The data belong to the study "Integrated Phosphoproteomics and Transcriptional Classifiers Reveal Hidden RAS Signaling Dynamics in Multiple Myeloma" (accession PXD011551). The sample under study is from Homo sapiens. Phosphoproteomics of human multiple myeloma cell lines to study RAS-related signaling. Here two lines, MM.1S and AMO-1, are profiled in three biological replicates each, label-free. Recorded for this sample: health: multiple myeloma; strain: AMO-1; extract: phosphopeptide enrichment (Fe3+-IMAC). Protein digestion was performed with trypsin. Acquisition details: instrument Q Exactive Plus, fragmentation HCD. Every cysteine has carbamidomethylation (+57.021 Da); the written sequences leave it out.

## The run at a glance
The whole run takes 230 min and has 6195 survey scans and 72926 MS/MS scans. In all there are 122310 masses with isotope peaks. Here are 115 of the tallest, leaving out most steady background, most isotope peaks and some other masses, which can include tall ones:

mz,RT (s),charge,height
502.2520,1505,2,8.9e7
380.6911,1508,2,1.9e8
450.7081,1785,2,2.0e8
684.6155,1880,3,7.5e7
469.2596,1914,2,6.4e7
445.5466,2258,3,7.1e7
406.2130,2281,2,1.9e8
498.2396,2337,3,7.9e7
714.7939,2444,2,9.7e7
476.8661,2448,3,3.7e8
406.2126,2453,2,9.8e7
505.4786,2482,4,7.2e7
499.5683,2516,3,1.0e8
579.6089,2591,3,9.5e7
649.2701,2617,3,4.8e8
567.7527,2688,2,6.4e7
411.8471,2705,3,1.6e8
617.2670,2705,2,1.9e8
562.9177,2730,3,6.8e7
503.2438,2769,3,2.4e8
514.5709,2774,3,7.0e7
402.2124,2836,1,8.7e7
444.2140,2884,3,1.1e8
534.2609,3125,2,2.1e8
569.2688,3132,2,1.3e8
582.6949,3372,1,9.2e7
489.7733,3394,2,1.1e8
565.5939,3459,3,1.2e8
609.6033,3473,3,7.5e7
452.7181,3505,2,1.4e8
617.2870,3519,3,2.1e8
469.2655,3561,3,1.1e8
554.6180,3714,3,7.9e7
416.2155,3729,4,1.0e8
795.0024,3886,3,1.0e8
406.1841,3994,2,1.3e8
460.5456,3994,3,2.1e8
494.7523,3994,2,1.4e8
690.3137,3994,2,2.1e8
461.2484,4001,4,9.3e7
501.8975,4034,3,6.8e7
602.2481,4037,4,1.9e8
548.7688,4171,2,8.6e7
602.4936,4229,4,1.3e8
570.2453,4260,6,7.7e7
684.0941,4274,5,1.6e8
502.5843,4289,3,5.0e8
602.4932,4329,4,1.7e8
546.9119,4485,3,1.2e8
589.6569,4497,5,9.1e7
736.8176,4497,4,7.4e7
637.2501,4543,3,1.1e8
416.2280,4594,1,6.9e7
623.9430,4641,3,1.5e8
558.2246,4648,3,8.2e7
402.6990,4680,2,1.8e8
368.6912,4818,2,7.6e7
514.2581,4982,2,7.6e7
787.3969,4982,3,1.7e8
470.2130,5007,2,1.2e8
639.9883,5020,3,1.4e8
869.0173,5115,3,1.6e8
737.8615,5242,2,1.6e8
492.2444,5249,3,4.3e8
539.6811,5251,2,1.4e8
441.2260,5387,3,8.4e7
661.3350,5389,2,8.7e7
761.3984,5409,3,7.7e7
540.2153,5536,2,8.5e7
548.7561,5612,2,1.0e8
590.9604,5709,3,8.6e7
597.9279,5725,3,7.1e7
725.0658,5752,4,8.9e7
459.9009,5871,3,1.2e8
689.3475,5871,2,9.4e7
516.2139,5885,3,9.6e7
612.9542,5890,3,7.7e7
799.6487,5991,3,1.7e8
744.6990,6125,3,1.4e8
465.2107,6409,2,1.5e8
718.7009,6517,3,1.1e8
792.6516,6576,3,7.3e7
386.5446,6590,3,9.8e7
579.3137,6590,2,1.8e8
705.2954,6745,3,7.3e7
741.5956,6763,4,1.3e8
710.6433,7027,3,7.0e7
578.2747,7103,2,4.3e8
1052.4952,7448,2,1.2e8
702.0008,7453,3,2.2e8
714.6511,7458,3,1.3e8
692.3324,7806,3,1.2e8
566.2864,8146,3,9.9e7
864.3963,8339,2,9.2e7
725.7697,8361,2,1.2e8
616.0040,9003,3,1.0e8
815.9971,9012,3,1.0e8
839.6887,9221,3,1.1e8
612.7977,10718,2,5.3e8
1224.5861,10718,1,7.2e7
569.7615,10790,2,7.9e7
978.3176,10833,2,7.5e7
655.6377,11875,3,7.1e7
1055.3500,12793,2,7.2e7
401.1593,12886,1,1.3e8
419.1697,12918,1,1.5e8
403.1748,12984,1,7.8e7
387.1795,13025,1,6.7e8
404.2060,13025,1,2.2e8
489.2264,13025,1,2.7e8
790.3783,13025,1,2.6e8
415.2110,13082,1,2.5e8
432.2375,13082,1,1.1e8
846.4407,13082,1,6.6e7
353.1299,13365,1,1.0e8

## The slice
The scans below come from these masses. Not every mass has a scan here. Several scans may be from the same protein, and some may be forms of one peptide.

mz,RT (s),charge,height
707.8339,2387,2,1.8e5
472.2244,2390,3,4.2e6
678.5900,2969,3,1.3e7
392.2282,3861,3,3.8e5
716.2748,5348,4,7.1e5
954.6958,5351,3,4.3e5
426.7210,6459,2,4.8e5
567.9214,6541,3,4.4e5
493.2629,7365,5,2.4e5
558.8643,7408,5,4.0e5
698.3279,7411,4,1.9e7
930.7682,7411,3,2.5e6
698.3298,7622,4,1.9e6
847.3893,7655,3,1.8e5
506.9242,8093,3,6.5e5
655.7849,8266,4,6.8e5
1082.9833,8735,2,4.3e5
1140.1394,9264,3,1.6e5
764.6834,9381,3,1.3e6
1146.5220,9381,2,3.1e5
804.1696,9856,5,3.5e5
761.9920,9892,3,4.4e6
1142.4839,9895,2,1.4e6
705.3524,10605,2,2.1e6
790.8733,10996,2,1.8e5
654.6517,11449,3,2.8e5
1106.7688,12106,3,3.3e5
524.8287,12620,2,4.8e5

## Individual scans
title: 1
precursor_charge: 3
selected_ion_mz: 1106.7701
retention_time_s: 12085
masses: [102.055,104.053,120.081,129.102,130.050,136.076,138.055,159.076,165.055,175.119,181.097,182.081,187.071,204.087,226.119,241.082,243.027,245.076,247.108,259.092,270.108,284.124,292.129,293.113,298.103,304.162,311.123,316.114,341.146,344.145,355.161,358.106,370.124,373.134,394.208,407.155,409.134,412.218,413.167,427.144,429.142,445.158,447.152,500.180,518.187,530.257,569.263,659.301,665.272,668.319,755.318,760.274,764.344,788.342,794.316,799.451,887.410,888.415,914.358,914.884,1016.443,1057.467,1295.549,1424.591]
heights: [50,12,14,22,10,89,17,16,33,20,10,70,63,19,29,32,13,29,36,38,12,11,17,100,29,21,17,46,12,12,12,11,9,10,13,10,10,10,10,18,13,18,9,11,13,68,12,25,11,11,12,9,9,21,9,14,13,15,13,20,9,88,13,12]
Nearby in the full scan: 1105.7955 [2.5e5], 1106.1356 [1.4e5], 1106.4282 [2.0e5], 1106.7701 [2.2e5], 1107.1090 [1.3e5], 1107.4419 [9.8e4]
Top hit: EDMAALEKDYEEVGVDS(+79.97)VEGEGEEEGEEY selected as M+2
ID confidence: 85%
Other contenders: none close
Protein: Tubulin alpha-1B chain (TUBA1B, P68363) (or a close relative)
Ion assignments: 293.113 -> y2-18 | 136.076 -> imm Y | 182.081 -> y1 | 102.055 -> a1 | 316.114 -> internal EGE | 298.103 -> internal EGE-18 | 245.076 -> b2 | 445.158 -> internal EGEE | 311.123 -> y2 | 888.415 -> b8 | 518.187 -> b5 | 429.142 -> b4-18 | 1295.549 -> b11 | 104.053 -> imm M | 1424.591 -> b12 | 500.180 -> b5-18 | 358.106 -> b3-18 | 373.134 -> internal EGEG | 447.152 -> b4

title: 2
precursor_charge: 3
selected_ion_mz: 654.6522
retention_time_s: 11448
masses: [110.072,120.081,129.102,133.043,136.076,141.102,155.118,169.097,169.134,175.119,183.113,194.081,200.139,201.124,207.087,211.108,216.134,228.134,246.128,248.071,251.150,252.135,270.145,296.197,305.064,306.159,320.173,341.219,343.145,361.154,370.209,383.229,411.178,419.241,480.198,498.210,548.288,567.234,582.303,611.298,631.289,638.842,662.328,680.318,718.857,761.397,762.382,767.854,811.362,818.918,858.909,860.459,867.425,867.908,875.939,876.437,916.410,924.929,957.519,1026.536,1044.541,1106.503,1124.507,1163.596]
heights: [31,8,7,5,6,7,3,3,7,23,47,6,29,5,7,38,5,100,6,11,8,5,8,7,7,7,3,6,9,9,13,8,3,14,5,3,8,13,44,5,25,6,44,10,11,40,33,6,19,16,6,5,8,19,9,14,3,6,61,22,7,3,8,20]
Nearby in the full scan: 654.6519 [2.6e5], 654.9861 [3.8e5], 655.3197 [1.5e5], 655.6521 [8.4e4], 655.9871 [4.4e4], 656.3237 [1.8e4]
Top hit: LNLSCIHS(+79.97)PVVNELMR
ID confidence: 99%
Other contenders: none close
Protein: Nucleolar protein 58 (NOP58, Q9Y2X3)
Ion assignments: 228.134 -> b2 | 957.519 -> y8 | 183.113 -> internal LS-18 | 662.328 -> y5 | 582.303 -> y10-98(2+) | 761.397 -> y6 | 211.108 -> b2-17 | 762.382 -> y13-98(2+) | 110.072 -> imm H | 200.139 -> a2 | 631.289 -> y10(2+) | 175.119 -> y1 | 1026.536 -> y9-98 | 1163.596 -> y10-98 | 811.362 -> y13(2+) | 867.908 -> y14(2+) | 818.918 -> y14-98(2+) | 419.241 -> y3 | 876.437 -> y15-98(2+) isotope | 718.857 -> y12-98(2+) | 248.071 -> internal SC | 875.939 -> y15-98(2+) | 343.145 -> internal LSC-18 | 361.154 -> internal LSC | 251.150 -> internal IH | 1124.507 -> y9 | 548.288 -> y4 | 296.197 -> internal PVV | 306.159 -> y2 | 305.064 -> internal HS(+79.97) | 924.929 -> y15(2+) | 341.219 -> b3 | 638.842 -> y11-98(2+) | 767.854 -> y12(2+) | 858.909 -> y14-18(2+) | 860.459 -> y7 | 133.043 -> imm C(cam) | 201.124 -> internal LS | 1106.503 -> y9-18 | 916.410 -> y15-17(2+) | 498.210 -> internal SCIH | 411.178 -> internal CIH

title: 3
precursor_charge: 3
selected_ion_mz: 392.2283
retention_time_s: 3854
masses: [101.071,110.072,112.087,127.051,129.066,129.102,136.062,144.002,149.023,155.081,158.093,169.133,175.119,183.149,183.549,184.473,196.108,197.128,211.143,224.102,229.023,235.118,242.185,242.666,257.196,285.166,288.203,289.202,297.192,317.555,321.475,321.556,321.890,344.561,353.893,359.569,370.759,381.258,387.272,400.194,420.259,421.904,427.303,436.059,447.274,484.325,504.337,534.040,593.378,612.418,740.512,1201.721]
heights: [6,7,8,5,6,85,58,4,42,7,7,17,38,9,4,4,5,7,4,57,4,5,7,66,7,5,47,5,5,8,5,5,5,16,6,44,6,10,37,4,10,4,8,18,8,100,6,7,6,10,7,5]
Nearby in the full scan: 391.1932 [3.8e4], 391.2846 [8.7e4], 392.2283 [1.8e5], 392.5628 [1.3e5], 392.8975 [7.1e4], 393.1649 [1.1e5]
Top hit: S(+79.97)GPIKKPVLR
ID confidence: 99%
Other contenders: none close
Protein: Protein PRRC2C (PRRC2C, Q9Y520)
Ion assignments: 484.325 -> y4 | 242.666 -> y4(2+) | 224.102 -> b3-98 | 288.203 -> y2 | 359.569 -> precursor-98(3+) | 175.119 -> y1 | 387.272 -> y3 | 169.133 -> internal PV-28 | 612.418 -> y5 | 183.149 -> internal PI-28 | 317.555 -> y8(3+) | 427.303 -> y7(2+) | 112.087 -> imm R-17 | 155.081 -> internal GP | 740.512 -> y6 | 257.196 -> internal KK | 197.128 -> internal PV | 242.185 -> internal IK | 158.093 -> y1-17 | 504.337 -> y9(2+) | 593.378 -> b6-98 | 370.759 -> y6(2+) | 127.051 -> b2-98 | 297.192 -> b6-98(2+) | 211.143 -> internal PI

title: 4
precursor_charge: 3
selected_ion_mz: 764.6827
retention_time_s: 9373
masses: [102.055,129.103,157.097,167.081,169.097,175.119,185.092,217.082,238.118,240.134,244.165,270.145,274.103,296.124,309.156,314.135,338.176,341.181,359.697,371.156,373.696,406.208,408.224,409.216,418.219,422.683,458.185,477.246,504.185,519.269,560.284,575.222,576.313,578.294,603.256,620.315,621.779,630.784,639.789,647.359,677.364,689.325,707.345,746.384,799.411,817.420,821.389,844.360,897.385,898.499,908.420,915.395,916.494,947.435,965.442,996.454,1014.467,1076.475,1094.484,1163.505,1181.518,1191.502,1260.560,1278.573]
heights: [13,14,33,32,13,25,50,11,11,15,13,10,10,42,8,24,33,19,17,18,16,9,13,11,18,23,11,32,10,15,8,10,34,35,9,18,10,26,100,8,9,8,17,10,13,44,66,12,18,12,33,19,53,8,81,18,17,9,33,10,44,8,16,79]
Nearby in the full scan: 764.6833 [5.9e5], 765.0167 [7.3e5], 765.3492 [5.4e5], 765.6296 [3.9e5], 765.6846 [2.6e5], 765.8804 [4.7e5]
Top hit: TPAAPAS(+79.97)PAAVPSEGSGGSTTGWR
ID confidence: 98%
Other contenders: none close
Protein: Major centromere autoantigen B (CENPB, P07199)
Ion assignments: 639.789 -> y13(2+) | 965.442 -> y10 | 1278.573 -> y13 | 821.389 -> y8 | 916.494 -> b11-98 | 185.092 -> internal PS | 1181.518 -> y12 | 817.420 -> b10-98 | 296.124 -> internal PSE-18 | 578.294 -> b7-98 | 1094.484 -> y11 | 157.097 -> internal PS-28 | 908.420 -> y9 | 167.081 -> internal PS-18 | 630.784 -> y13-18(2+) | 175.119 -> y1 | 314.135 -> internal PSE | 915.395 -> b10 | 341.181 -> b4 | 897.385 -> b10-18 | 371.156 -> internal PSEG | 996.454 -> b11-18 | 418.219 -> y3 | 620.315 -> y5 | 707.345 -> y6 | 1014.467 -> b11 | 1260.560 -> y13-18 | 519.269 -> y4 | 240.134 -> internal PAA | 408.224 -> internal PAAPA | 102.055 -> imm E | 169.097 -> internal PA | 844.360 -> b9 | 217.082 -> internal SE | 458.185 -> internal PSEGS | 746.384 -> b9-98 | 1163.505 -> y12-18 | 504.185 -> internal PAS(+79.97)PA | 274.103 -> internal SEG | 270.145 -> b3 | 575.222 -> internal PAAPAS(+79.97) | 1076.475 -> y11-18 | 689.325 -> y14(2+) | 947.435 -> y10-18

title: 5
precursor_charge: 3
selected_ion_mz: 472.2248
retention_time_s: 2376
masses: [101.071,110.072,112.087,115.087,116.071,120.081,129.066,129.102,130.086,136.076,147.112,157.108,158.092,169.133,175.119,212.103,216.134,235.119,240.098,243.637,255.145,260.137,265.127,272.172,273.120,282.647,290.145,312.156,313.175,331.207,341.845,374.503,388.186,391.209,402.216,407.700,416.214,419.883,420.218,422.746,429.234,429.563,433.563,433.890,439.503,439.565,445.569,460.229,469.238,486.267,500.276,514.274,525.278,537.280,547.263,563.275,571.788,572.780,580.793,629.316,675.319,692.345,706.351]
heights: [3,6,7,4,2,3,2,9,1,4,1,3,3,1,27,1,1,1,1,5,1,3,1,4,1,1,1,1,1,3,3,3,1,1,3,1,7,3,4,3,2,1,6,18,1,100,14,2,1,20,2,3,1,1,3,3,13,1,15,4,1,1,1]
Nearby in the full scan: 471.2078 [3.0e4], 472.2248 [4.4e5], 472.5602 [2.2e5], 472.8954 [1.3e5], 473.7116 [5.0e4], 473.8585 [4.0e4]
Top hit: RSFS(+79.97)SQRPVDR
ID confidence: 90%
Other contenders: none close
Protein: Protein PRRC2C (PRRC2C, Q9Y520)
Ion assignments: 439.565 -> precursor-98(3+) | 175.119 -> y1 | 486.267 -> y4 | 580.793 -> y10-98(2+) | 571.788 -> b10-98(2+) | 112.087 -> imm R-17 | 416.214 -> b7-98(2+) | 243.637 -> y4(2+) | 158.092 -> y1-17 | 547.263 -> b5-98 | 157.108 -> y1-18 | 120.081 -> imm F | 101.071 -> imm Q | 514.274 -> b9-98(2+) | 429.234 -> y7(2+) | 460.229 -> b4-98 | 391.209 -> b3 | 469.238 -> y4-17 | 273.120 -> y2-17 | 290.145 -> y2 | 675.319 -> b6-98 | 313.175 -> y5-17(2+) | 312.156 -> internal PVD | 537.280 -> y9-98(2+)

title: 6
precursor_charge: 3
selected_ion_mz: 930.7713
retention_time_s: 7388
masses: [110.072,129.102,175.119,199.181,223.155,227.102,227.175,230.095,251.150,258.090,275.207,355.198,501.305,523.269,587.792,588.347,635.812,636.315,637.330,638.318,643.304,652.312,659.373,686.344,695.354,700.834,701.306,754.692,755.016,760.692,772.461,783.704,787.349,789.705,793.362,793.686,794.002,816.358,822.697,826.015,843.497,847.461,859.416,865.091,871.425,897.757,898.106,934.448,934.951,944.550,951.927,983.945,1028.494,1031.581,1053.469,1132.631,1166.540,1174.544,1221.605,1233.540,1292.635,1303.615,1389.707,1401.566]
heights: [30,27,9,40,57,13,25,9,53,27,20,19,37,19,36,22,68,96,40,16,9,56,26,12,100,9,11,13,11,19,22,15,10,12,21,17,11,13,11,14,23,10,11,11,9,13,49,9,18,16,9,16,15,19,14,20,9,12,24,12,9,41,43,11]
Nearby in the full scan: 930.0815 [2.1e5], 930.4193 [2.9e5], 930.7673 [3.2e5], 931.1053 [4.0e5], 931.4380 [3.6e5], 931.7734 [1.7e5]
Top hit: HIKEEPLS(+79.97)EEEPCTSTAIASPEKK
ID confidence: 99%
Other contenders: none close
Protein: Nucleolar protein 58 (NOP58, Q9Y2X3)
Ion assignments: 695.354 -> y13(2+) | 223.155 -> a2 | 652.312 -> b11-98(2+) | 251.150 -> b2 | 898.106 -> precursor-98(3+) | 1389.707 -> y13 | 1303.615 -> b11-98 | 637.330 -> b5 | 501.305 -> y4 | 587.792 -> b10-98(2+) | 110.072 -> imm H | 258.090 -> internal PC | 129.102 -> y1-18 | 659.373 -> y6 | 1221.605 -> y22-98(2+) | 843.497 -> y8 | 772.461 -> y7 | 275.207 -> y2 | 1132.631 -> y11 | 523.269 -> b9-98(2+) | 1031.581 -> y10 | 355.198 -> internal PEK | 638.318 -> y12-17(2+) | 944.550 -> y9 | 1028.494 -> y19-98(2+) | 227.102 -> internal EP | 686.344 -> y13-18(2+) | 1401.566 -> b11 | 701.306 -> b11(2+) | 847.461 -> b7 | 230.095 -> internal PC-28 | 700.834 -> b12-98(2+) | 1292.635 -> y12

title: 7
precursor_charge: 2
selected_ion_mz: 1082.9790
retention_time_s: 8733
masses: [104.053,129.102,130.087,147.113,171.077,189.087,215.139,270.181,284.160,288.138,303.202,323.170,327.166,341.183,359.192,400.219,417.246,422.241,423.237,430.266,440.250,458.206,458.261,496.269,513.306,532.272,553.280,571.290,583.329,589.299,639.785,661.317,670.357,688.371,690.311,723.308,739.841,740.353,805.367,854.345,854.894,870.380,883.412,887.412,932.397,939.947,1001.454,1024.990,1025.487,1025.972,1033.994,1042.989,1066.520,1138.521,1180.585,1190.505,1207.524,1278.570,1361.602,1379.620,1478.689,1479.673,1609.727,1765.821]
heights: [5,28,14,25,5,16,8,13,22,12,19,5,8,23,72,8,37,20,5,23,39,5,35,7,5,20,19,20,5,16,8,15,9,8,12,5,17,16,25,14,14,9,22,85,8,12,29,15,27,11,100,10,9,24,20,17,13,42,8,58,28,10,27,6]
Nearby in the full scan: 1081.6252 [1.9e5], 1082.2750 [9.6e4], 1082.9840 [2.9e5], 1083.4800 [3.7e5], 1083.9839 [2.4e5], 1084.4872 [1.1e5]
Top hit: STIGVMVTAS(+79.97)HNPEEDNGVK
ID confidence: 80%
Other contenders: STIGVMVT(+79.97)ASHNPEEDNGVK [20%]
Protein: Phosphoacetylglucosamine mutase (PGM3, O95394)
Ion assignments (first sequence): 1033.994 -> precursor-98(2+) | 887.412 -> y8 | 359.192 -> b4 | 1379.620 -> y13-98 | 1278.570 -> b12 | 440.250 -> b5-18 | 417.246 -> y4 | 458.261 -> b5 | 1001.454 -> y9 | 129.102 -> y1-18 | 1478.689 -> y14-98 | 1609.727 -> y15-98 | 147.113 -> y1 | 805.367 -> y15-98(2+) | 1138.521 -> y10 | 341.183 -> b4-18 | 430.266 -> a5 | 284.160 -> b3-18 | 883.412 -> y17-98(2+) | 571.290 -> b6-18 | 532.272 -> y5 | 1180.585 -> b12-98 | 303.202 -> y3 | 739.841 -> y14-98(2+) | 589.299 -> b6 | 189.087 -> b2 | 661.317 -> y6 | 130.087 -> y1-17 | 854.345 -> y15(2+) | 854.894 -> y16-98(2+) | 1207.524 -> y11-98 | 270.181 -> internal IGV | 690.311 -> y13-98(2+) | 288.138 -> internal GVM | 939.947 -> y18-98(2+) | 870.380 -> y8-17 | 670.357 -> b7-18 | 932.397 -> y17(2+) | 639.785 -> b12(2+) | 400.219 -> y4-17 | 215.139 -> internal TI | 688.371 -> b7 | 1765.821 -> y17-98 | 171.077 -> b2-18 | 104.053 -> imm M

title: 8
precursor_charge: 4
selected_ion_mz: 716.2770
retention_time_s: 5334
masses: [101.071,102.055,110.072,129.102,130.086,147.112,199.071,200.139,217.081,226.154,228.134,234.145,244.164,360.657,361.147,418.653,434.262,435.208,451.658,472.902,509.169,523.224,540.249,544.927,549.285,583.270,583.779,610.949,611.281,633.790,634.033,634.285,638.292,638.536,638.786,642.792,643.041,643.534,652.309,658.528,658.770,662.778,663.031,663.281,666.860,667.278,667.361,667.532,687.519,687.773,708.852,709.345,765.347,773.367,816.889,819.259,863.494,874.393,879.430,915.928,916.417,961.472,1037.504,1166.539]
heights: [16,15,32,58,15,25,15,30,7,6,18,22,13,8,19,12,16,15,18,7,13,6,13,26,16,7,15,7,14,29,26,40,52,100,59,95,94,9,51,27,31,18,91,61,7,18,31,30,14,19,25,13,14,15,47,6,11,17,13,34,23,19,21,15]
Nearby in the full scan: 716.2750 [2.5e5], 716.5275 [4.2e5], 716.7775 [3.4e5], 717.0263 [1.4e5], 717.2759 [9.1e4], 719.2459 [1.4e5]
Top hit: QRGS(+79.97)ET(+79.97)DT(+79.97)DSEIHESASDKDSLSK
ID confidence: 80%
Other contenders: QRGS(+79.97)ET(+79.97)DTDS(+79.97)EIHESASDKDSLSK [10%]
Protein: Protein PRRC2C (PRRC2C, Q9Y520)
Ion assignments (first sequence): 129.102 -> y1-18 | 652.309 -> y12(2+) | 816.889 -> y15(2+) | 915.928 -> y17-98(2+) | 110.072 -> imm H | 544.927 -> y15(3+) | 708.852 -> y13(2+) | 147.112 -> y1 | 234.145 -> y2 | 1037.504 -> y10 | 874.393 -> y16(2+) | 434.262 -> y4 | 101.071 -> a1 | 549.285 -> y5 | 1166.539 -> y11 | 435.208 -> y12(3+) | 130.086 -> y1-17 | 102.055 -> imm E | 583.779 -> y11(2+) | 773.367 -> y14(2+) | 879.430 -> y8 | 540.249 -> b5-98 | 418.653 -> b7-98(2+) | 583.270 -> y16(3+) | 472.902 -> y13(3+)

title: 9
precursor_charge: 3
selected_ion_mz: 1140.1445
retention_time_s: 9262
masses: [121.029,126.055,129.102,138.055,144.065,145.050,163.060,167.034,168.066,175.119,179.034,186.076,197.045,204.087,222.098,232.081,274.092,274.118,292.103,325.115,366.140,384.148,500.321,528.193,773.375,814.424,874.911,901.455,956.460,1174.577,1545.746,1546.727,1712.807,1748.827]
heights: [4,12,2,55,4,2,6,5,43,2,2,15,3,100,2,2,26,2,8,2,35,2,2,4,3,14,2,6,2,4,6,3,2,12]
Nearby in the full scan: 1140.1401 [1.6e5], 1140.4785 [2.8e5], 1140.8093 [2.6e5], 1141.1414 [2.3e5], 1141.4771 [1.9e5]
Top hit: N(+1872.65)GTVCLSPPCTLAR
ID confidence: 90%
Other contenders: none close
Protein: CD48 antigen (CD48, P09326)
Ion assignments: 204.087 -> oxonium HexNAc | 138.055 -> oxonium HexNAc fragment | 168.066 -> oxonium HexNAc-2H2O | 366.140 -> oxonium HexHexNAc | 274.092 -> oxonium NeuAc-H2O | 186.076 -> oxonium HexNAc-H2O | 814.424 -> y7 | 1748.827 -> Y1 | 292.103 -> oxonium NeuAc | 1545.746 -> Y0 | 901.455 -> y8 | 528.193 -> oxonium Hex2HexNAc | 1174.577 -> y10 | 144.065 -> oxonium HexNAc fragment | 773.375 -> Y0(2+) | 874.911 -> Y1(2+) | 175.119 -> y1

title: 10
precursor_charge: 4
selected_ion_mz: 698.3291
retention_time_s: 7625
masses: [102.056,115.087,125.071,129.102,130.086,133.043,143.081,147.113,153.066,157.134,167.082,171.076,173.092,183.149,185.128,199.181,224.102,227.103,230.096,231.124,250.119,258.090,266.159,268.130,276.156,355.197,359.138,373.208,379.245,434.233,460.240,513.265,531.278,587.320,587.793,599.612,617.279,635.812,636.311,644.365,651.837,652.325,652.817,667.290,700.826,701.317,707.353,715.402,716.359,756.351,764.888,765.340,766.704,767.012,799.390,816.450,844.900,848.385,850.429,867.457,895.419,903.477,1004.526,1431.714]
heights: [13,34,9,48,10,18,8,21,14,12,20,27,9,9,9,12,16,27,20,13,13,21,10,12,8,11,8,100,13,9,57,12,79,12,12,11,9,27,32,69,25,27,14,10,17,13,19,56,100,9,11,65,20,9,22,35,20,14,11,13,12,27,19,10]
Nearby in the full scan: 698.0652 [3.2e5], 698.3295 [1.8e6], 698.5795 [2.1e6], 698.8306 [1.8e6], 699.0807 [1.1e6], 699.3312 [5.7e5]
Top hit: KHIKEEPLS(+79.97)EEEPCTSTAIASPEK
ID confidence: 99%
Other contenders: none close
Protein: Nucleolar protein 58 (NOP58, Q9Y2X3)
Ion assignments: 716.359 -> b12-98(2+) | 373.208 -> y3 | 531.278 -> y5 | 644.365 -> y6 | 460.240 -> y4 | 715.402 -> y7 | 129.102 -> y1-18 | 816.450 -> y8 | 636.311 -> b10(2+) | 903.477 -> y9 | 227.103 -> internal EP | 651.837 -> b11-98(2+) | 147.113 -> y1 | 258.090 -> internal PC | 230.096 -> internal PC-28 | 844.900 -> b14-98(2+) | 1004.526 -> y10 | 133.043 -> imm C(cam) | 700.826 -> b11(2+) | 379.245 -> b3 | 102.056 -> imm E | 895.419 -> b15-98(2+) | 513.265 -> y5-18 | 157.134 -> internal AI-28 | 587.320 -> b10-98(2+) | 355.197 -> y3-18 | 764.888 -> b13-98(2+) | 130.086 -> y1-17 | 1431.714 -> b12-98 | 266.159 -> b2 | 185.128 -> internal AI | 173.092 -> internal TA | 125.071 -> b2-17(2+) | 359.138 -> internal PCT | 276.156 -> y2

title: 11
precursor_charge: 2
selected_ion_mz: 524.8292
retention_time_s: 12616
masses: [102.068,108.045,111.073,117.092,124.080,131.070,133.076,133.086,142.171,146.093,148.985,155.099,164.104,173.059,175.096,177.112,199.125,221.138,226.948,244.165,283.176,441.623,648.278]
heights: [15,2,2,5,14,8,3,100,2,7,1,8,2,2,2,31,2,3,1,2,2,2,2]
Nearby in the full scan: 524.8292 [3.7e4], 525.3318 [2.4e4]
Top hit: not identified

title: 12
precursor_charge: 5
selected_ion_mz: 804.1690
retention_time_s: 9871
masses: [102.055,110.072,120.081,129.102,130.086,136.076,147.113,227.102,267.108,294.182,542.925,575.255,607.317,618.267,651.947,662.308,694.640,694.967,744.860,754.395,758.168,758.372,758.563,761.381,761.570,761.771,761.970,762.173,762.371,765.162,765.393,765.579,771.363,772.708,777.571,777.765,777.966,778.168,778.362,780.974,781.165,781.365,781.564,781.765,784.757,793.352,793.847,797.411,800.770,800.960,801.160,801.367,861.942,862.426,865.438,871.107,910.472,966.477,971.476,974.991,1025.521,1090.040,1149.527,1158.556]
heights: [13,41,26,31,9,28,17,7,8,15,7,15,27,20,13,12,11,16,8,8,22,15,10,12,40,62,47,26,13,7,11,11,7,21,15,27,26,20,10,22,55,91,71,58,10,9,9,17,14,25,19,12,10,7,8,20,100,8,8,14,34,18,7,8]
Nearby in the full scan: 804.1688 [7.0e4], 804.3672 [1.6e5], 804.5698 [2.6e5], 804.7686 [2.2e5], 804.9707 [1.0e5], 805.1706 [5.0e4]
Top hit: QDSNRS(+79.97)EKEAT(+79.97)PVVHETEPESGSQPRPAVLSGYFK
ID confidence: 40%
Other contenders: QDS(+79.97)NRSEKEAT(+79.97)PVVHETEPESGSQPRPAVLSGYFK [35%]; QDS(+79.97)NRS(+79.97)EKEATPVVHETEPESGSQPRPAVLSGYFK [15%]
Protein: Protein PRRC2C (PRRC2C, Q9Y520)
Ion assignments (first sequence): 910.472 -> y17(2+) | 110.072 -> imm H | 1025.521 -> y19(2+) | 129.102 -> y1-18 | 136.076 -> imm Y | 607.317 -> y17(3+) | 120.081 -> imm F | 772.708 -> y21(3+) | 871.107 -> y24(3+) | 1090.040 -> y20(2+) | 147.113 -> y1 | 797.411 -> y15(2+) | 294.182 -> y2 | 800.770 -> precursor-17(5+) | 974.991 -> y18(2+) | 102.055 -> imm E | 861.942 -> y16(2+) | 130.086 -> y1-17 | 966.477 -> y18-17(2+) | 1158.556 -> y21(2+)

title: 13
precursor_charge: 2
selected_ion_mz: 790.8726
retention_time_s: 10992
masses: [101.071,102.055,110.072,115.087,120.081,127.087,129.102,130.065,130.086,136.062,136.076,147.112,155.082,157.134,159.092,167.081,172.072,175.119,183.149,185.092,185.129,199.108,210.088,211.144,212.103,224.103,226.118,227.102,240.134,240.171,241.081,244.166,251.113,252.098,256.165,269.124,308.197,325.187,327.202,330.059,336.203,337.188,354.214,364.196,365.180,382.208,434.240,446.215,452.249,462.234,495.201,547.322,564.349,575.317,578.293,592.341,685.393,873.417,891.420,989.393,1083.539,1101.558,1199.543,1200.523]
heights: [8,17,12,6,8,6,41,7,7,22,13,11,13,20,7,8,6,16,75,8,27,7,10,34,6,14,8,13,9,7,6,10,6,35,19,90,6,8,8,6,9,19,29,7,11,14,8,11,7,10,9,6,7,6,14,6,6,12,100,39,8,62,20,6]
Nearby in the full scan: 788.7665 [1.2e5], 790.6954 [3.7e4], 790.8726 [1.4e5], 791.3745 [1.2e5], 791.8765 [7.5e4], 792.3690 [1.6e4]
Top hit: NGPLPIPSEGS(+79.97)GFTK
ID confidence: 85%
Other contenders: NGPLPIPS(+79.97)EGSGFTK [10%]; NGPLPIPSEGSGFT(+79.97)K [5%]
Protein: Proteasome adapter and scaffold protein ECM29 (ECPAS, Q5VYK3)
Ion assignments (first sequence): 891.420 -> y9-98 | 269.124 -> b3 | 183.149 -> internal PL-28 | 1101.558 -> y11-98 | 129.102 -> y1-18 | 989.393 -> y9 | 252.098 -> b3-17 | 211.144 -> internal PL | 354.214 -> a4 | 1199.543 -> y11 | 102.055 -> imm E | 578.293 -> y6-98 | 382.208 -> b4 | 155.082 -> internal GP | 147.112 -> y1 | 446.215 -> y9-98(2+) | 365.180 -> b4-17 | 462.234 -> b5-17 | 495.201 -> y9(2+) | 120.081 -> imm F | 167.081 -> internal PS-18 | 434.240 -> y4-18 | 185.092 -> internal PS | 564.349 -> a6 | 130.086 -> y1-17 | 452.249 -> y4 | 364.196 -> b4-18 | 575.317 -> b6-17 | 127.087 -> internal GP-28 | 308.197 -> internal PLP | 251.113 -> b3-18 | 172.072 -> b2 | 592.341 -> b6

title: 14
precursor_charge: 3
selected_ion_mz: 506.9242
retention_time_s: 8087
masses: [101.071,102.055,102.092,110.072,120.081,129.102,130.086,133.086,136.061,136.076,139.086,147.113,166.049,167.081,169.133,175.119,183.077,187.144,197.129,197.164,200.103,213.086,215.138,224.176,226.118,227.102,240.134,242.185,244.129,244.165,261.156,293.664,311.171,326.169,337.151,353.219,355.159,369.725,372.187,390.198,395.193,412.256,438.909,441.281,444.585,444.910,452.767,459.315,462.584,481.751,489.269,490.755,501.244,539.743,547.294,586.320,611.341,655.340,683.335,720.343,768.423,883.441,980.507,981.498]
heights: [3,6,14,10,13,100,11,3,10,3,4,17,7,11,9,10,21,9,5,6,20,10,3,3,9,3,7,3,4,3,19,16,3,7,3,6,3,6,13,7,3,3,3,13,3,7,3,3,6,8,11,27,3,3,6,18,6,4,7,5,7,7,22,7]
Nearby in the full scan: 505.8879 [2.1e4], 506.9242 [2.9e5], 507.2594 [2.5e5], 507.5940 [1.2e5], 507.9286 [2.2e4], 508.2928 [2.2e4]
Top hit: AQKLPDLS(+79.97)PVENK
ID confidence: 99%
Other contenders: none close
Protein: Protein PRRC2C (PRRC2C, Q9Y520)
Ion assignments: 129.102 -> y1-18 | 490.755 -> y9-98(2+) | 980.507 -> y9-98 | 183.077 -> b2-17 | 200.103 -> b2 | 261.156 -> y2 | 586.320 -> y5 | 147.113 -> y1 | 293.664 -> y5(2+) | 441.281 -> b4 | 372.187 -> y3-18 | 489.269 -> y4 | 130.086 -> y1-17 | 213.086 -> internal PD | 169.133 -> internal PV-28 | 768.423 -> y7-98 | 390.198 -> y3 | 326.169 -> internal LPD | 102.055 -> imm E | 611.341 -> y11-98(2+) | 547.294 -> y10-98(2+) | 197.129 -> internal PV | 655.340 -> y6-98 | 244.129 -> y2-17 | 242.185 -> internal KL | 501.244 -> precursor-17(3+) | 311.171 -> b3-17 | 539.743 -> y9(2+) | 101.071 -> imm Q

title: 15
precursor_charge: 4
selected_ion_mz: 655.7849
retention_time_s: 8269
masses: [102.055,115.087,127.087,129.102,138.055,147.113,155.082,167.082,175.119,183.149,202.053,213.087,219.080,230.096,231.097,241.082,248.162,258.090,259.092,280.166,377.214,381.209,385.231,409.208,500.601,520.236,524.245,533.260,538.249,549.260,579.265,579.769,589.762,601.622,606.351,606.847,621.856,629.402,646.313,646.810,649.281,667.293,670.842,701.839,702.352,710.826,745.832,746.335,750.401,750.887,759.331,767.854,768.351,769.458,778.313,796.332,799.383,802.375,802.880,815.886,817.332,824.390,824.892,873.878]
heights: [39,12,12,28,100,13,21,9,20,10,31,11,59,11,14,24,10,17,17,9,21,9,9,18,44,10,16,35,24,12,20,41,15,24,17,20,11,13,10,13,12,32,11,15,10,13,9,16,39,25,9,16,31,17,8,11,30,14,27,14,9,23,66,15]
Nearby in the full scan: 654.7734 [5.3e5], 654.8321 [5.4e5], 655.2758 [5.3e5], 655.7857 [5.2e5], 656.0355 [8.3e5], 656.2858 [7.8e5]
Top hit: EEPLS(+79.97)EEEPCTSTAIAS(+79.97)PEKKK
ID confidence: 85%
Other contenders: none close
Protein: Nucleolar protein 58 (NOP58, Q9Y2X3)
Ion assignments: 750.401 -> y14-98(2+) | 102.055 -> a1 | 533.260 -> y14(3+) | 667.293 -> b6-98 | 799.383 -> y14(2+) | 129.102 -> y1-18 | 241.082 -> b2-18 | 538.249 -> b5-98 | 259.092 -> b2 | 769.458 -> y7-98 | 231.097 -> a2 | 629.402 -> y5 | 147.113 -> y1 | 796.332 -> b7-98 | 670.842 -> y12(2+) | 621.856 -> y12-98(2+) | 385.231 -> y7-98(2+)

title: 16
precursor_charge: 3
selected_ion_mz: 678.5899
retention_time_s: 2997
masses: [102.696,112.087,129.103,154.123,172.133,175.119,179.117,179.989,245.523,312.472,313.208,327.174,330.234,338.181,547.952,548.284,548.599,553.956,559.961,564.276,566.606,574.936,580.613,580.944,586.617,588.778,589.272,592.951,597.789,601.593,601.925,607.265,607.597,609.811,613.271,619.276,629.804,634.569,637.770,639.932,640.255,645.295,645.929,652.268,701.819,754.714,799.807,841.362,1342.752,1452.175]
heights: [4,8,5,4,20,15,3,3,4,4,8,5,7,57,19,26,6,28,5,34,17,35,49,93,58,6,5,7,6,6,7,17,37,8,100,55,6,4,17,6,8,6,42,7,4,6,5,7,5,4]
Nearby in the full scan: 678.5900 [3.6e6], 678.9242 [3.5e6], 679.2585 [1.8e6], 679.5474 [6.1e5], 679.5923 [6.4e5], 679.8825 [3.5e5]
Top hit: unidentified

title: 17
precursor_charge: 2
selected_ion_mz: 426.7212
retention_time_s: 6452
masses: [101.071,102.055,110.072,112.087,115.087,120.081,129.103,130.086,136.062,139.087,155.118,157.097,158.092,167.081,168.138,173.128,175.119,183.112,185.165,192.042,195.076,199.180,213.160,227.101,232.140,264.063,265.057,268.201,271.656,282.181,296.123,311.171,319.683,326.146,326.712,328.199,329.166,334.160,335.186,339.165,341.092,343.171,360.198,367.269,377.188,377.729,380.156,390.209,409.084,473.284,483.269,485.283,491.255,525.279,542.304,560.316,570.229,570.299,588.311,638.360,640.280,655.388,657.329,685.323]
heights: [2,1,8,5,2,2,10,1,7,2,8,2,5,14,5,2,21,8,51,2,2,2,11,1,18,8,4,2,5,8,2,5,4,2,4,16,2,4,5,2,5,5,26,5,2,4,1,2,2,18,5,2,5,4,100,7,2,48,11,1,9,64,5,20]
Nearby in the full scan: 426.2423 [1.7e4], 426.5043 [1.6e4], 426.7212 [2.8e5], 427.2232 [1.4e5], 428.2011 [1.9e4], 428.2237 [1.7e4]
Top hit: VLS(+79.97)LQGR
ID confidence: 99%
Other contenders: none close
Protein: Ubiquitin carboxyl-terminal hydrolase MINDY-1 (MINDY1, Q8N5J2)
Ion assignments: 542.304 -> y5-98 | 655.388 -> y6-98 | 185.165 -> a2 | 360.198 -> y3 | 175.119 -> y1 | 232.140 -> y2 | 473.284 -> y4 | 328.199 -> y6-98(2+) | 213.160 -> b2 | 640.280 -> y5 | 282.181 -> b3-98 | 112.087 -> imm R-17 | 343.171 -> y3-17 | 158.092 -> y1-17 | 271.656 -> y5-98(2+) | 377.729 -> precursor-98(2+) | 377.188 -> y6(2+) | 101.071 -> imm Q | 380.156 -> b3

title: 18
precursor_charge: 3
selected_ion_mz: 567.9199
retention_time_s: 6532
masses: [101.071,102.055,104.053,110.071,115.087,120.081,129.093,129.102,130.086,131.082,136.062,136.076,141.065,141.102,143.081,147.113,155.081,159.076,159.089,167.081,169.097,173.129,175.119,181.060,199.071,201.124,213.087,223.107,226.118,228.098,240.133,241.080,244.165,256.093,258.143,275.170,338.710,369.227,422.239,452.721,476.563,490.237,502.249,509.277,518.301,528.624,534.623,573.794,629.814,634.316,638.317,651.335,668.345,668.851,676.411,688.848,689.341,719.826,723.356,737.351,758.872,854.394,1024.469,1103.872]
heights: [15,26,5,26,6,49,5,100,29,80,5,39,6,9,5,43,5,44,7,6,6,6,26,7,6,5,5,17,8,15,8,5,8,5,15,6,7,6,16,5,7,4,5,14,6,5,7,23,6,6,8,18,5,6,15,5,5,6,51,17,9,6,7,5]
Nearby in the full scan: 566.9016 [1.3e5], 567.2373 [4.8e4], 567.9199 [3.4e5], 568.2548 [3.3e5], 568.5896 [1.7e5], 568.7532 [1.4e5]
Top hit: SAS(+79.97)TEELRNPDFQK
ID confidence: 90%
Other contenders: SAST(+79.97)EELRNPDFQK [5%]
Protein: KN motif and ankyrin repeat domain-containing protein 1 (KANK1, Q14678)
Ion assignments (first sequence): 129.102 -> y1-18 | 131.082 -> a2 | 723.356 -> y12-98(2+) | 120.081 -> imm F | 159.076 -> b2 | 147.113 -> y1 | 130.086 -> y1-17 | 102.055 -> imm E | 573.794 -> y9(2+) | 422.239 -> y3 | 101.071 -> imm Q | 258.143 -> y2-17 | 228.098 -> b3-98 | 509.277 -> y8(2+) | 758.872 -> y13-98(2+) | 638.317 -> y10(2+) | 629.814 -> y10-17(2+) | 634.316 -> y5 | 141.065 -> b2-18 | 275.170 -> y2 | 688.848 -> y11(2+) | 213.087 -> internal PD

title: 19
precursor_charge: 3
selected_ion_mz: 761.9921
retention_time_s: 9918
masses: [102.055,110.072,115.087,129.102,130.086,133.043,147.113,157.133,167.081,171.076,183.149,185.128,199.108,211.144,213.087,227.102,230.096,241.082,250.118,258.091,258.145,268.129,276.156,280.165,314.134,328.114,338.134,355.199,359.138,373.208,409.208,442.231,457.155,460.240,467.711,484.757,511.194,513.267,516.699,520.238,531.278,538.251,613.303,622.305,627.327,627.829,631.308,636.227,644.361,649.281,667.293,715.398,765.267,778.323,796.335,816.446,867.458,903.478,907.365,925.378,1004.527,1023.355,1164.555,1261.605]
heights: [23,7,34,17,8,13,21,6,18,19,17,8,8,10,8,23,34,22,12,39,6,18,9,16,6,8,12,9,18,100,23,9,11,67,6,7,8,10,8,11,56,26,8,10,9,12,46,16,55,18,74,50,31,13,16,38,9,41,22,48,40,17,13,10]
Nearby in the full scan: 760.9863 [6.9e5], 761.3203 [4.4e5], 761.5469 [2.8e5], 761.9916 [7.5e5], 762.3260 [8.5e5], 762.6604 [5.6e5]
Against scan 10, the neutral mass is about 506.33 Da lighter. Shared peaks include scan 10's y3, y4, y5, y6, y7, y8, y9 and y10.
Top hit: EEPLS(+79.97)EEEPCTSTAIASPEK
ID confidence: 99%
Other contenders: none close
Protein: Nucleolar protein 58 (NOP58, Q9Y2X3)
Ion assignments: 373.208 -> y3 | 667.293 -> b6-98 | 460.240 -> y4 | 531.278 -> y5 | 644.361 -> y6 | 715.398 -> y7 | 925.378 -> b8-98 | 631.308 -> y12(2+) | 903.478 -> y9 | 1004.527 -> y10 | 258.091 -> internal PC | 816.446 -> y8 | 230.096 -> internal PC-28 | 765.267 -> b6 | 538.251 -> b5-98 | 102.055 -> a1 | 227.102 -> internal EP | 241.082 -> b2-18 | 147.113 -> y1 | 359.138 -> internal PCT | 129.102 -> y1-18 | 1023.355 -> b8 | 183.149 -> internal PL-28 | 796.335 -> b7-98 | 636.227 -> b5 | 133.043 -> imm C(cam) | 1164.555 -> y11 | 338.134 -> b3-18 | 513.267 -> y5-18 | 1261.605 -> y12 | 622.305 -> y12-18(2+) | 211.144 -> internal PL | 355.199 -> y3-18 | 442.231 -> y4-18 | 276.156 -> y2 | 130.086 -> y1-17 | 199.108 -> internal EP-28 | 185.128 -> internal AI | 157.133 -> internal AI-28 | 258.145 -> y2-18 | 314.134 -> internal SPE

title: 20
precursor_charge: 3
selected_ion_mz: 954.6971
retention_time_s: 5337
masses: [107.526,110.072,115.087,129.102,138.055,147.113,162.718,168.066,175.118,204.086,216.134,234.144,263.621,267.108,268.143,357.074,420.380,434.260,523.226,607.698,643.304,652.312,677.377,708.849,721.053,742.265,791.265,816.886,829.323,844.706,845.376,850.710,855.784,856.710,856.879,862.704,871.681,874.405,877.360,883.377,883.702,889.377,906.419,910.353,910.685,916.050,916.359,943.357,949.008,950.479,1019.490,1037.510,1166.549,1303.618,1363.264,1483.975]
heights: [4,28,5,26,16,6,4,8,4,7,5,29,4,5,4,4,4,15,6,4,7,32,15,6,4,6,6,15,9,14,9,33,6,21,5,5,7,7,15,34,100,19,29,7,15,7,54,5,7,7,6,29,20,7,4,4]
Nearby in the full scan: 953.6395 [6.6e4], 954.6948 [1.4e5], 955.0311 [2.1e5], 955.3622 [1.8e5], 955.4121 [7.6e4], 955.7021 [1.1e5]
Top hit: QRGS(+79.97)ET(+79.97)DT(+79.97)DSEIHESASDKDSLSK
ID confidence: 60%
Other contenders: QRGS(+79.97)ET(+79.97)DTDS(+79.97)EIHESASDKDSLSK [10%]; QRGS(+79.97)ETDT(+79.97)DS(+79.97)EIHESASDKDSLSK [5%]
Protein: Protein PRRC2C (PRRC2C, Q9Y520), if the peptide is right
Ion assignments (first sequence): 652.312 -> y12(2+) | 1037.510 -> y10 | 234.144 -> y2 | 110.072 -> imm H | 129.102 -> y1-18 | 1166.549 -> y11 | 434.260 -> y4 | 677.377 -> y6 | 816.886 -> y15(2+) | 950.479 -> y9 | 949.008 -> precursor-17(3+) | 643.304 -> y12-18(2+) | 874.405 -> y16(2+) | 1303.618 -> y12 | 1019.490 -> y10-18 | 708.849 -> y13(2+) | 147.113 -> y1 | 216.134 -> y2-18 | 268.143 -> b2-17

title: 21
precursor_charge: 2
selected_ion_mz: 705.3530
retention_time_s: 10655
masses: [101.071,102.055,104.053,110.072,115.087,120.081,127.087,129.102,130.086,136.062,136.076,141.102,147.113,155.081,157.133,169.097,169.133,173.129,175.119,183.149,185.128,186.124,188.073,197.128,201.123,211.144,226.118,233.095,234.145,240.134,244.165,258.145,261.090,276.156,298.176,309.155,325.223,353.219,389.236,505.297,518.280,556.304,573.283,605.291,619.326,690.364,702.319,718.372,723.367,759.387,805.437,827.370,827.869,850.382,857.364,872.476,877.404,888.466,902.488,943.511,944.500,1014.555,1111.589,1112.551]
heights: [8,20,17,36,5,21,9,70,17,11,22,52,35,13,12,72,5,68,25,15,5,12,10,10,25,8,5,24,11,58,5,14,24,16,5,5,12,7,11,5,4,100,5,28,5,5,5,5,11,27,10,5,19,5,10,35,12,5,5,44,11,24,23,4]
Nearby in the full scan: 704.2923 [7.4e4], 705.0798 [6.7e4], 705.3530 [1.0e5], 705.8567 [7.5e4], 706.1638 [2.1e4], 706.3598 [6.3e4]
Top hit: SLPAALS(+79.97)ATEIEK
ID confidence: 99%
Other contenders: none close
Protein: Tumor necrosis factor receptor superfamily member 17 (TNFRSF17, Q02223)
Ion assignments: 556.304 -> y11-98(2+) | 169.097 -> internal PA | 129.102 -> y1-18 | 173.129 -> a2 | 240.134 -> internal PAA | 141.102 -> internal PA-28 | 943.511 -> y9-98 | 872.476 -> y8-98 | 147.113 -> y1 | 605.291 -> y11(2+) | 759.387 -> y7-98 | 201.123 -> b2 | 1014.555 -> y10-98 | 1111.589 -> y11-98 | 102.055 -> imm E | 130.086 -> y1-17 | 276.156 -> y2 | 183.149 -> internal LP-28 | 258.145 -> y2-18 | 157.133 -> internal AL-28 | 389.236 -> y3 | 857.364 -> y7 | 211.144 -> internal LP | 353.219 -> internal LPAA | 690.364 -> y6 | 298.176 -> b3 | 702.319 -> b7-18 | 185.128 -> internal AL | 619.326 -> y5 | 518.280 -> y4

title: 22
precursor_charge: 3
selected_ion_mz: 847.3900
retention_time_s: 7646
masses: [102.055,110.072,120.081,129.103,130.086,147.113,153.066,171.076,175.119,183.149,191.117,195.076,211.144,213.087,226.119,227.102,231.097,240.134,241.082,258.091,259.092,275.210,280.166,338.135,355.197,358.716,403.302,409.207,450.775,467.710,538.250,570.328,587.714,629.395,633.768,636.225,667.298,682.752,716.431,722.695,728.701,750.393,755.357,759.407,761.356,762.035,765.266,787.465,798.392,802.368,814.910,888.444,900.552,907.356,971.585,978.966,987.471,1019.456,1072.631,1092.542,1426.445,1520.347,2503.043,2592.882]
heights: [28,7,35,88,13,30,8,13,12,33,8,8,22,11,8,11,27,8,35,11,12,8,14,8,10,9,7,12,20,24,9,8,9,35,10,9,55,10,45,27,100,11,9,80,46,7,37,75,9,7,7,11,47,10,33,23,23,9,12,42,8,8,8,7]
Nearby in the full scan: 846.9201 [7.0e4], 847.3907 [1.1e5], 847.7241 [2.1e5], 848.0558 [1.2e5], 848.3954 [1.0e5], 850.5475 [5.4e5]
Relative to scan 15, the neutral mass is about 79.96 Da lighter. The peaks in common include that scan's b2, y1 and y5. Shifted by that mass, divided by the ion's charge: that scan's y14(2+) to 759.407.
Top hit: EEPLS(+79.97)EEEPCTSTAIASPEKKK
ID confidence: 98%
Other contenders: none close
Protein: Nucleolar protein 58 (NOP58, Q9Y2X3)
Ion assignments: 129.103 -> y1-18 | 759.407 -> y14(2+) | 787.465 -> y7 | 667.298 -> b6-98 | 900.552 -> y8 | 761.356 -> y20(3+) | 716.431 -> y6 | 1092.542 -> y20-98(2+) | 765.266 -> b6 | 241.082 -> b2-18 | 629.395 -> y5 | 183.149 -> internal PL-28 | 971.585 -> y9 | 147.113 -> y1 | 102.055 -> a1 | 231.097 -> a2 | 987.471 -> y18-98(2+) | 211.144 -> internal PL | 450.775 -> y8(2+) | 130.086 -> y1-17 | 259.092 -> b2 | 1072.631 -> y10 | 888.444 -> y16(2+) | 750.393 -> y14-18(2+) | 227.102 -> internal EP | 258.091 -> internal PC | 355.197 -> internal PEK | 538.250 -> b5-98 | 636.225 -> b5 | 358.716 -> y6(2+) | 338.135 -> b3-18 | 275.210 -> y2 | 403.302 -> y3 | 814.910 -> y15-18(2+)

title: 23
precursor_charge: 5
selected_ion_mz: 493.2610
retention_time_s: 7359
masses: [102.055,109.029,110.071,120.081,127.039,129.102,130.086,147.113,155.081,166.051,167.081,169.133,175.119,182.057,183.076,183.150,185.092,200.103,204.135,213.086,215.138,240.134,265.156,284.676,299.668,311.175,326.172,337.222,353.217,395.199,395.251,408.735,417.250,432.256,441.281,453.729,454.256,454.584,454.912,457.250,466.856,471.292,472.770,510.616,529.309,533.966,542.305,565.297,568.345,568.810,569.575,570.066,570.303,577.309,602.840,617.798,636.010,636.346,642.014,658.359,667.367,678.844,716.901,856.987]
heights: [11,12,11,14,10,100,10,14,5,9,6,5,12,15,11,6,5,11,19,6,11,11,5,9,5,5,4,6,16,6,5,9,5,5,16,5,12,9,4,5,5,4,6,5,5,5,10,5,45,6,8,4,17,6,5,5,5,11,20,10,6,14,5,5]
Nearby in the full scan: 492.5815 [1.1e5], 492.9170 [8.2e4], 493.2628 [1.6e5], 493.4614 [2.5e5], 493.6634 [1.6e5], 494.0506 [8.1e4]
Compared with scan 14, the neutral mass is about 943.52 Da heavier. Recurring here: that scan's b2, b4 and y1.
Top hit: AQKLPDLS(+79.97)PVENKEHKPGPIGK
ID confidence: 99%
Other contenders: none close
Protein: Protein PRRC2C (PRRC2C, Q9Y520)
Ion assignments: 129.102 -> y1-18 | 568.345 -> y6 | 204.135 -> y2 | 441.281 -> b4 | 147.113 -> y1 | 183.076 -> b2-17 | 110.071 -> imm H | 200.103 -> b2 | 102.055 -> imm E | 636.346 -> b6-17 | 658.359 -> y12-18(2+) | 130.086 -> y1-17 | 284.676 -> y6(2+) | 408.735 -> y8-17(2+) | 472.770 -> y9-18(2+) | 667.367 -> y12(2+) | 565.297 -> b10(2+) | 417.250 -> y8(2+) | 510.616 -> y14(3+) | 716.901 -> y13(2+) | 311.175 -> b3-17 | 602.840 -> y11(2+) | 471.292 -> y5 | 326.172 -> internal LPD

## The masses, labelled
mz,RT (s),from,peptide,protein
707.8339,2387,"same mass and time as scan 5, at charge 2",RSFS(+79.97)SQRPVDR,PRRC2C
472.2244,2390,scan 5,RSFS(+79.97)SQRPVDR,PRRC2C
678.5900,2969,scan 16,unlabelled,-
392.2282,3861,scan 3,S(+79.97)GPIKKPVLR,PRRC2C
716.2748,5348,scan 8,QRGS(+79.97)ET(+79.97)DT(+79.97)DSEIHESASDKDSLSK (site uncertain),PRRC2C
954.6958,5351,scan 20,QRGS(+79.97)ET(+79.97)DT(+79.97)DSEIHESASDKDSLSK (uncertain),"PRRC2C, if the peptide is right"
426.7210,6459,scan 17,VLS(+79.97)LQGR,MINDY1
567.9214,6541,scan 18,SAS(+79.97)TEELRNPDFQK (site uncertain),KANK1
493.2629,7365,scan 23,AQKLPDLS(+79.97)PVENKEHKPGPIGK,PRRC2C
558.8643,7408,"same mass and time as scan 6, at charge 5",HIKEEPLS(+79.97)EEEPCTSTAIASPEKK,NOP58
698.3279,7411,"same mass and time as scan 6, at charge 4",HIKEEPLS(+79.97)EEEPCTSTAIASPEKK,NOP58
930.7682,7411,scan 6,HIKEEPLS(+79.97)EEEPCTSTAIASPEKK,NOP58
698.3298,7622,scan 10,KHIKEEPLS(+79.97)EEEPCTSTAIASPEK,NOP58
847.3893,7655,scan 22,EEPLS(+79.97)EEEPCTSTAIASPEKKK,NOP58
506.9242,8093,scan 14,AQKLPDLS(+79.97)PVENK,PRRC2C
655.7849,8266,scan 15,EEPLS(+79.97)EEEPCTSTAIAS(+79.97)PEKKK,NOP58
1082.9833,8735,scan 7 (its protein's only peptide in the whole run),STIGVMVTAS(+79.97)HNPEEDNGVK (site uncertain),PGM3 (rests on one peptide)
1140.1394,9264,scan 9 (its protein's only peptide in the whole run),N(+1872.65)GTVCLSPPCTLAR,CD48 (rests on one peptide)
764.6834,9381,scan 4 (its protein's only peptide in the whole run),TPAAPAS(+79.97)PAAVPSEGSGGSTTGWR,CENPB (rests on one peptide)
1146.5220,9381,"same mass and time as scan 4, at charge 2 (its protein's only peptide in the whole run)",TPAAPAS(+79.97)PAAVPSEGSGGSTTGWR,CENPB (rests on one peptide)
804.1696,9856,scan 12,QDSNRS(+79.97)EKEAT(+79.97)PVVHETEPESGSQPRPAVLSGYFK (site uncertain),PRRC2C
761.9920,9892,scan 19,EEPLS(+79.97)EEEPCTSTAIASPEK,NOP58
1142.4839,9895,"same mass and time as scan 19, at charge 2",EEPLS(+79.97)EEEPCTSTAIASPEK,NOP58
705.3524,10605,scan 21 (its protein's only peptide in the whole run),SLPAALS(+79.97)ATEIEK,TNFRSF17 (rests on one peptide)
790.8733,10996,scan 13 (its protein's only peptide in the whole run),NGPLPIPSEGS(+79.97)GFTK (site uncertain),ECPAS (rests on one peptide)
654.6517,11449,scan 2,LNLSCIHS(+79.97)PVVNELMR,NOP58
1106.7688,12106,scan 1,EDMAALEKDYEEVGVDS(+79.97)VEGEGEEEGEEY selected as M+2,TUBA1B (or a close relative)
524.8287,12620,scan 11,unlabelled,-

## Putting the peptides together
- Scans 2, 6, 10, 15, 19 and 22: 5 peptides of Nucleolar protein 58 (NOP58, Q9Y2X3). These scans cover residues 102-117 and 494-519 of its 529 residues.
- Scans 3, 5, 8, 12, 14 and 23: 6 peptides of Protein PRRC2C (PRRC2C, Q9Y520). These scans cover residues 631-665, 1013-1022, 1260-1283, 1541-1551 and 2098-2119 of its 2896 residues. Scan 20 may belong here too.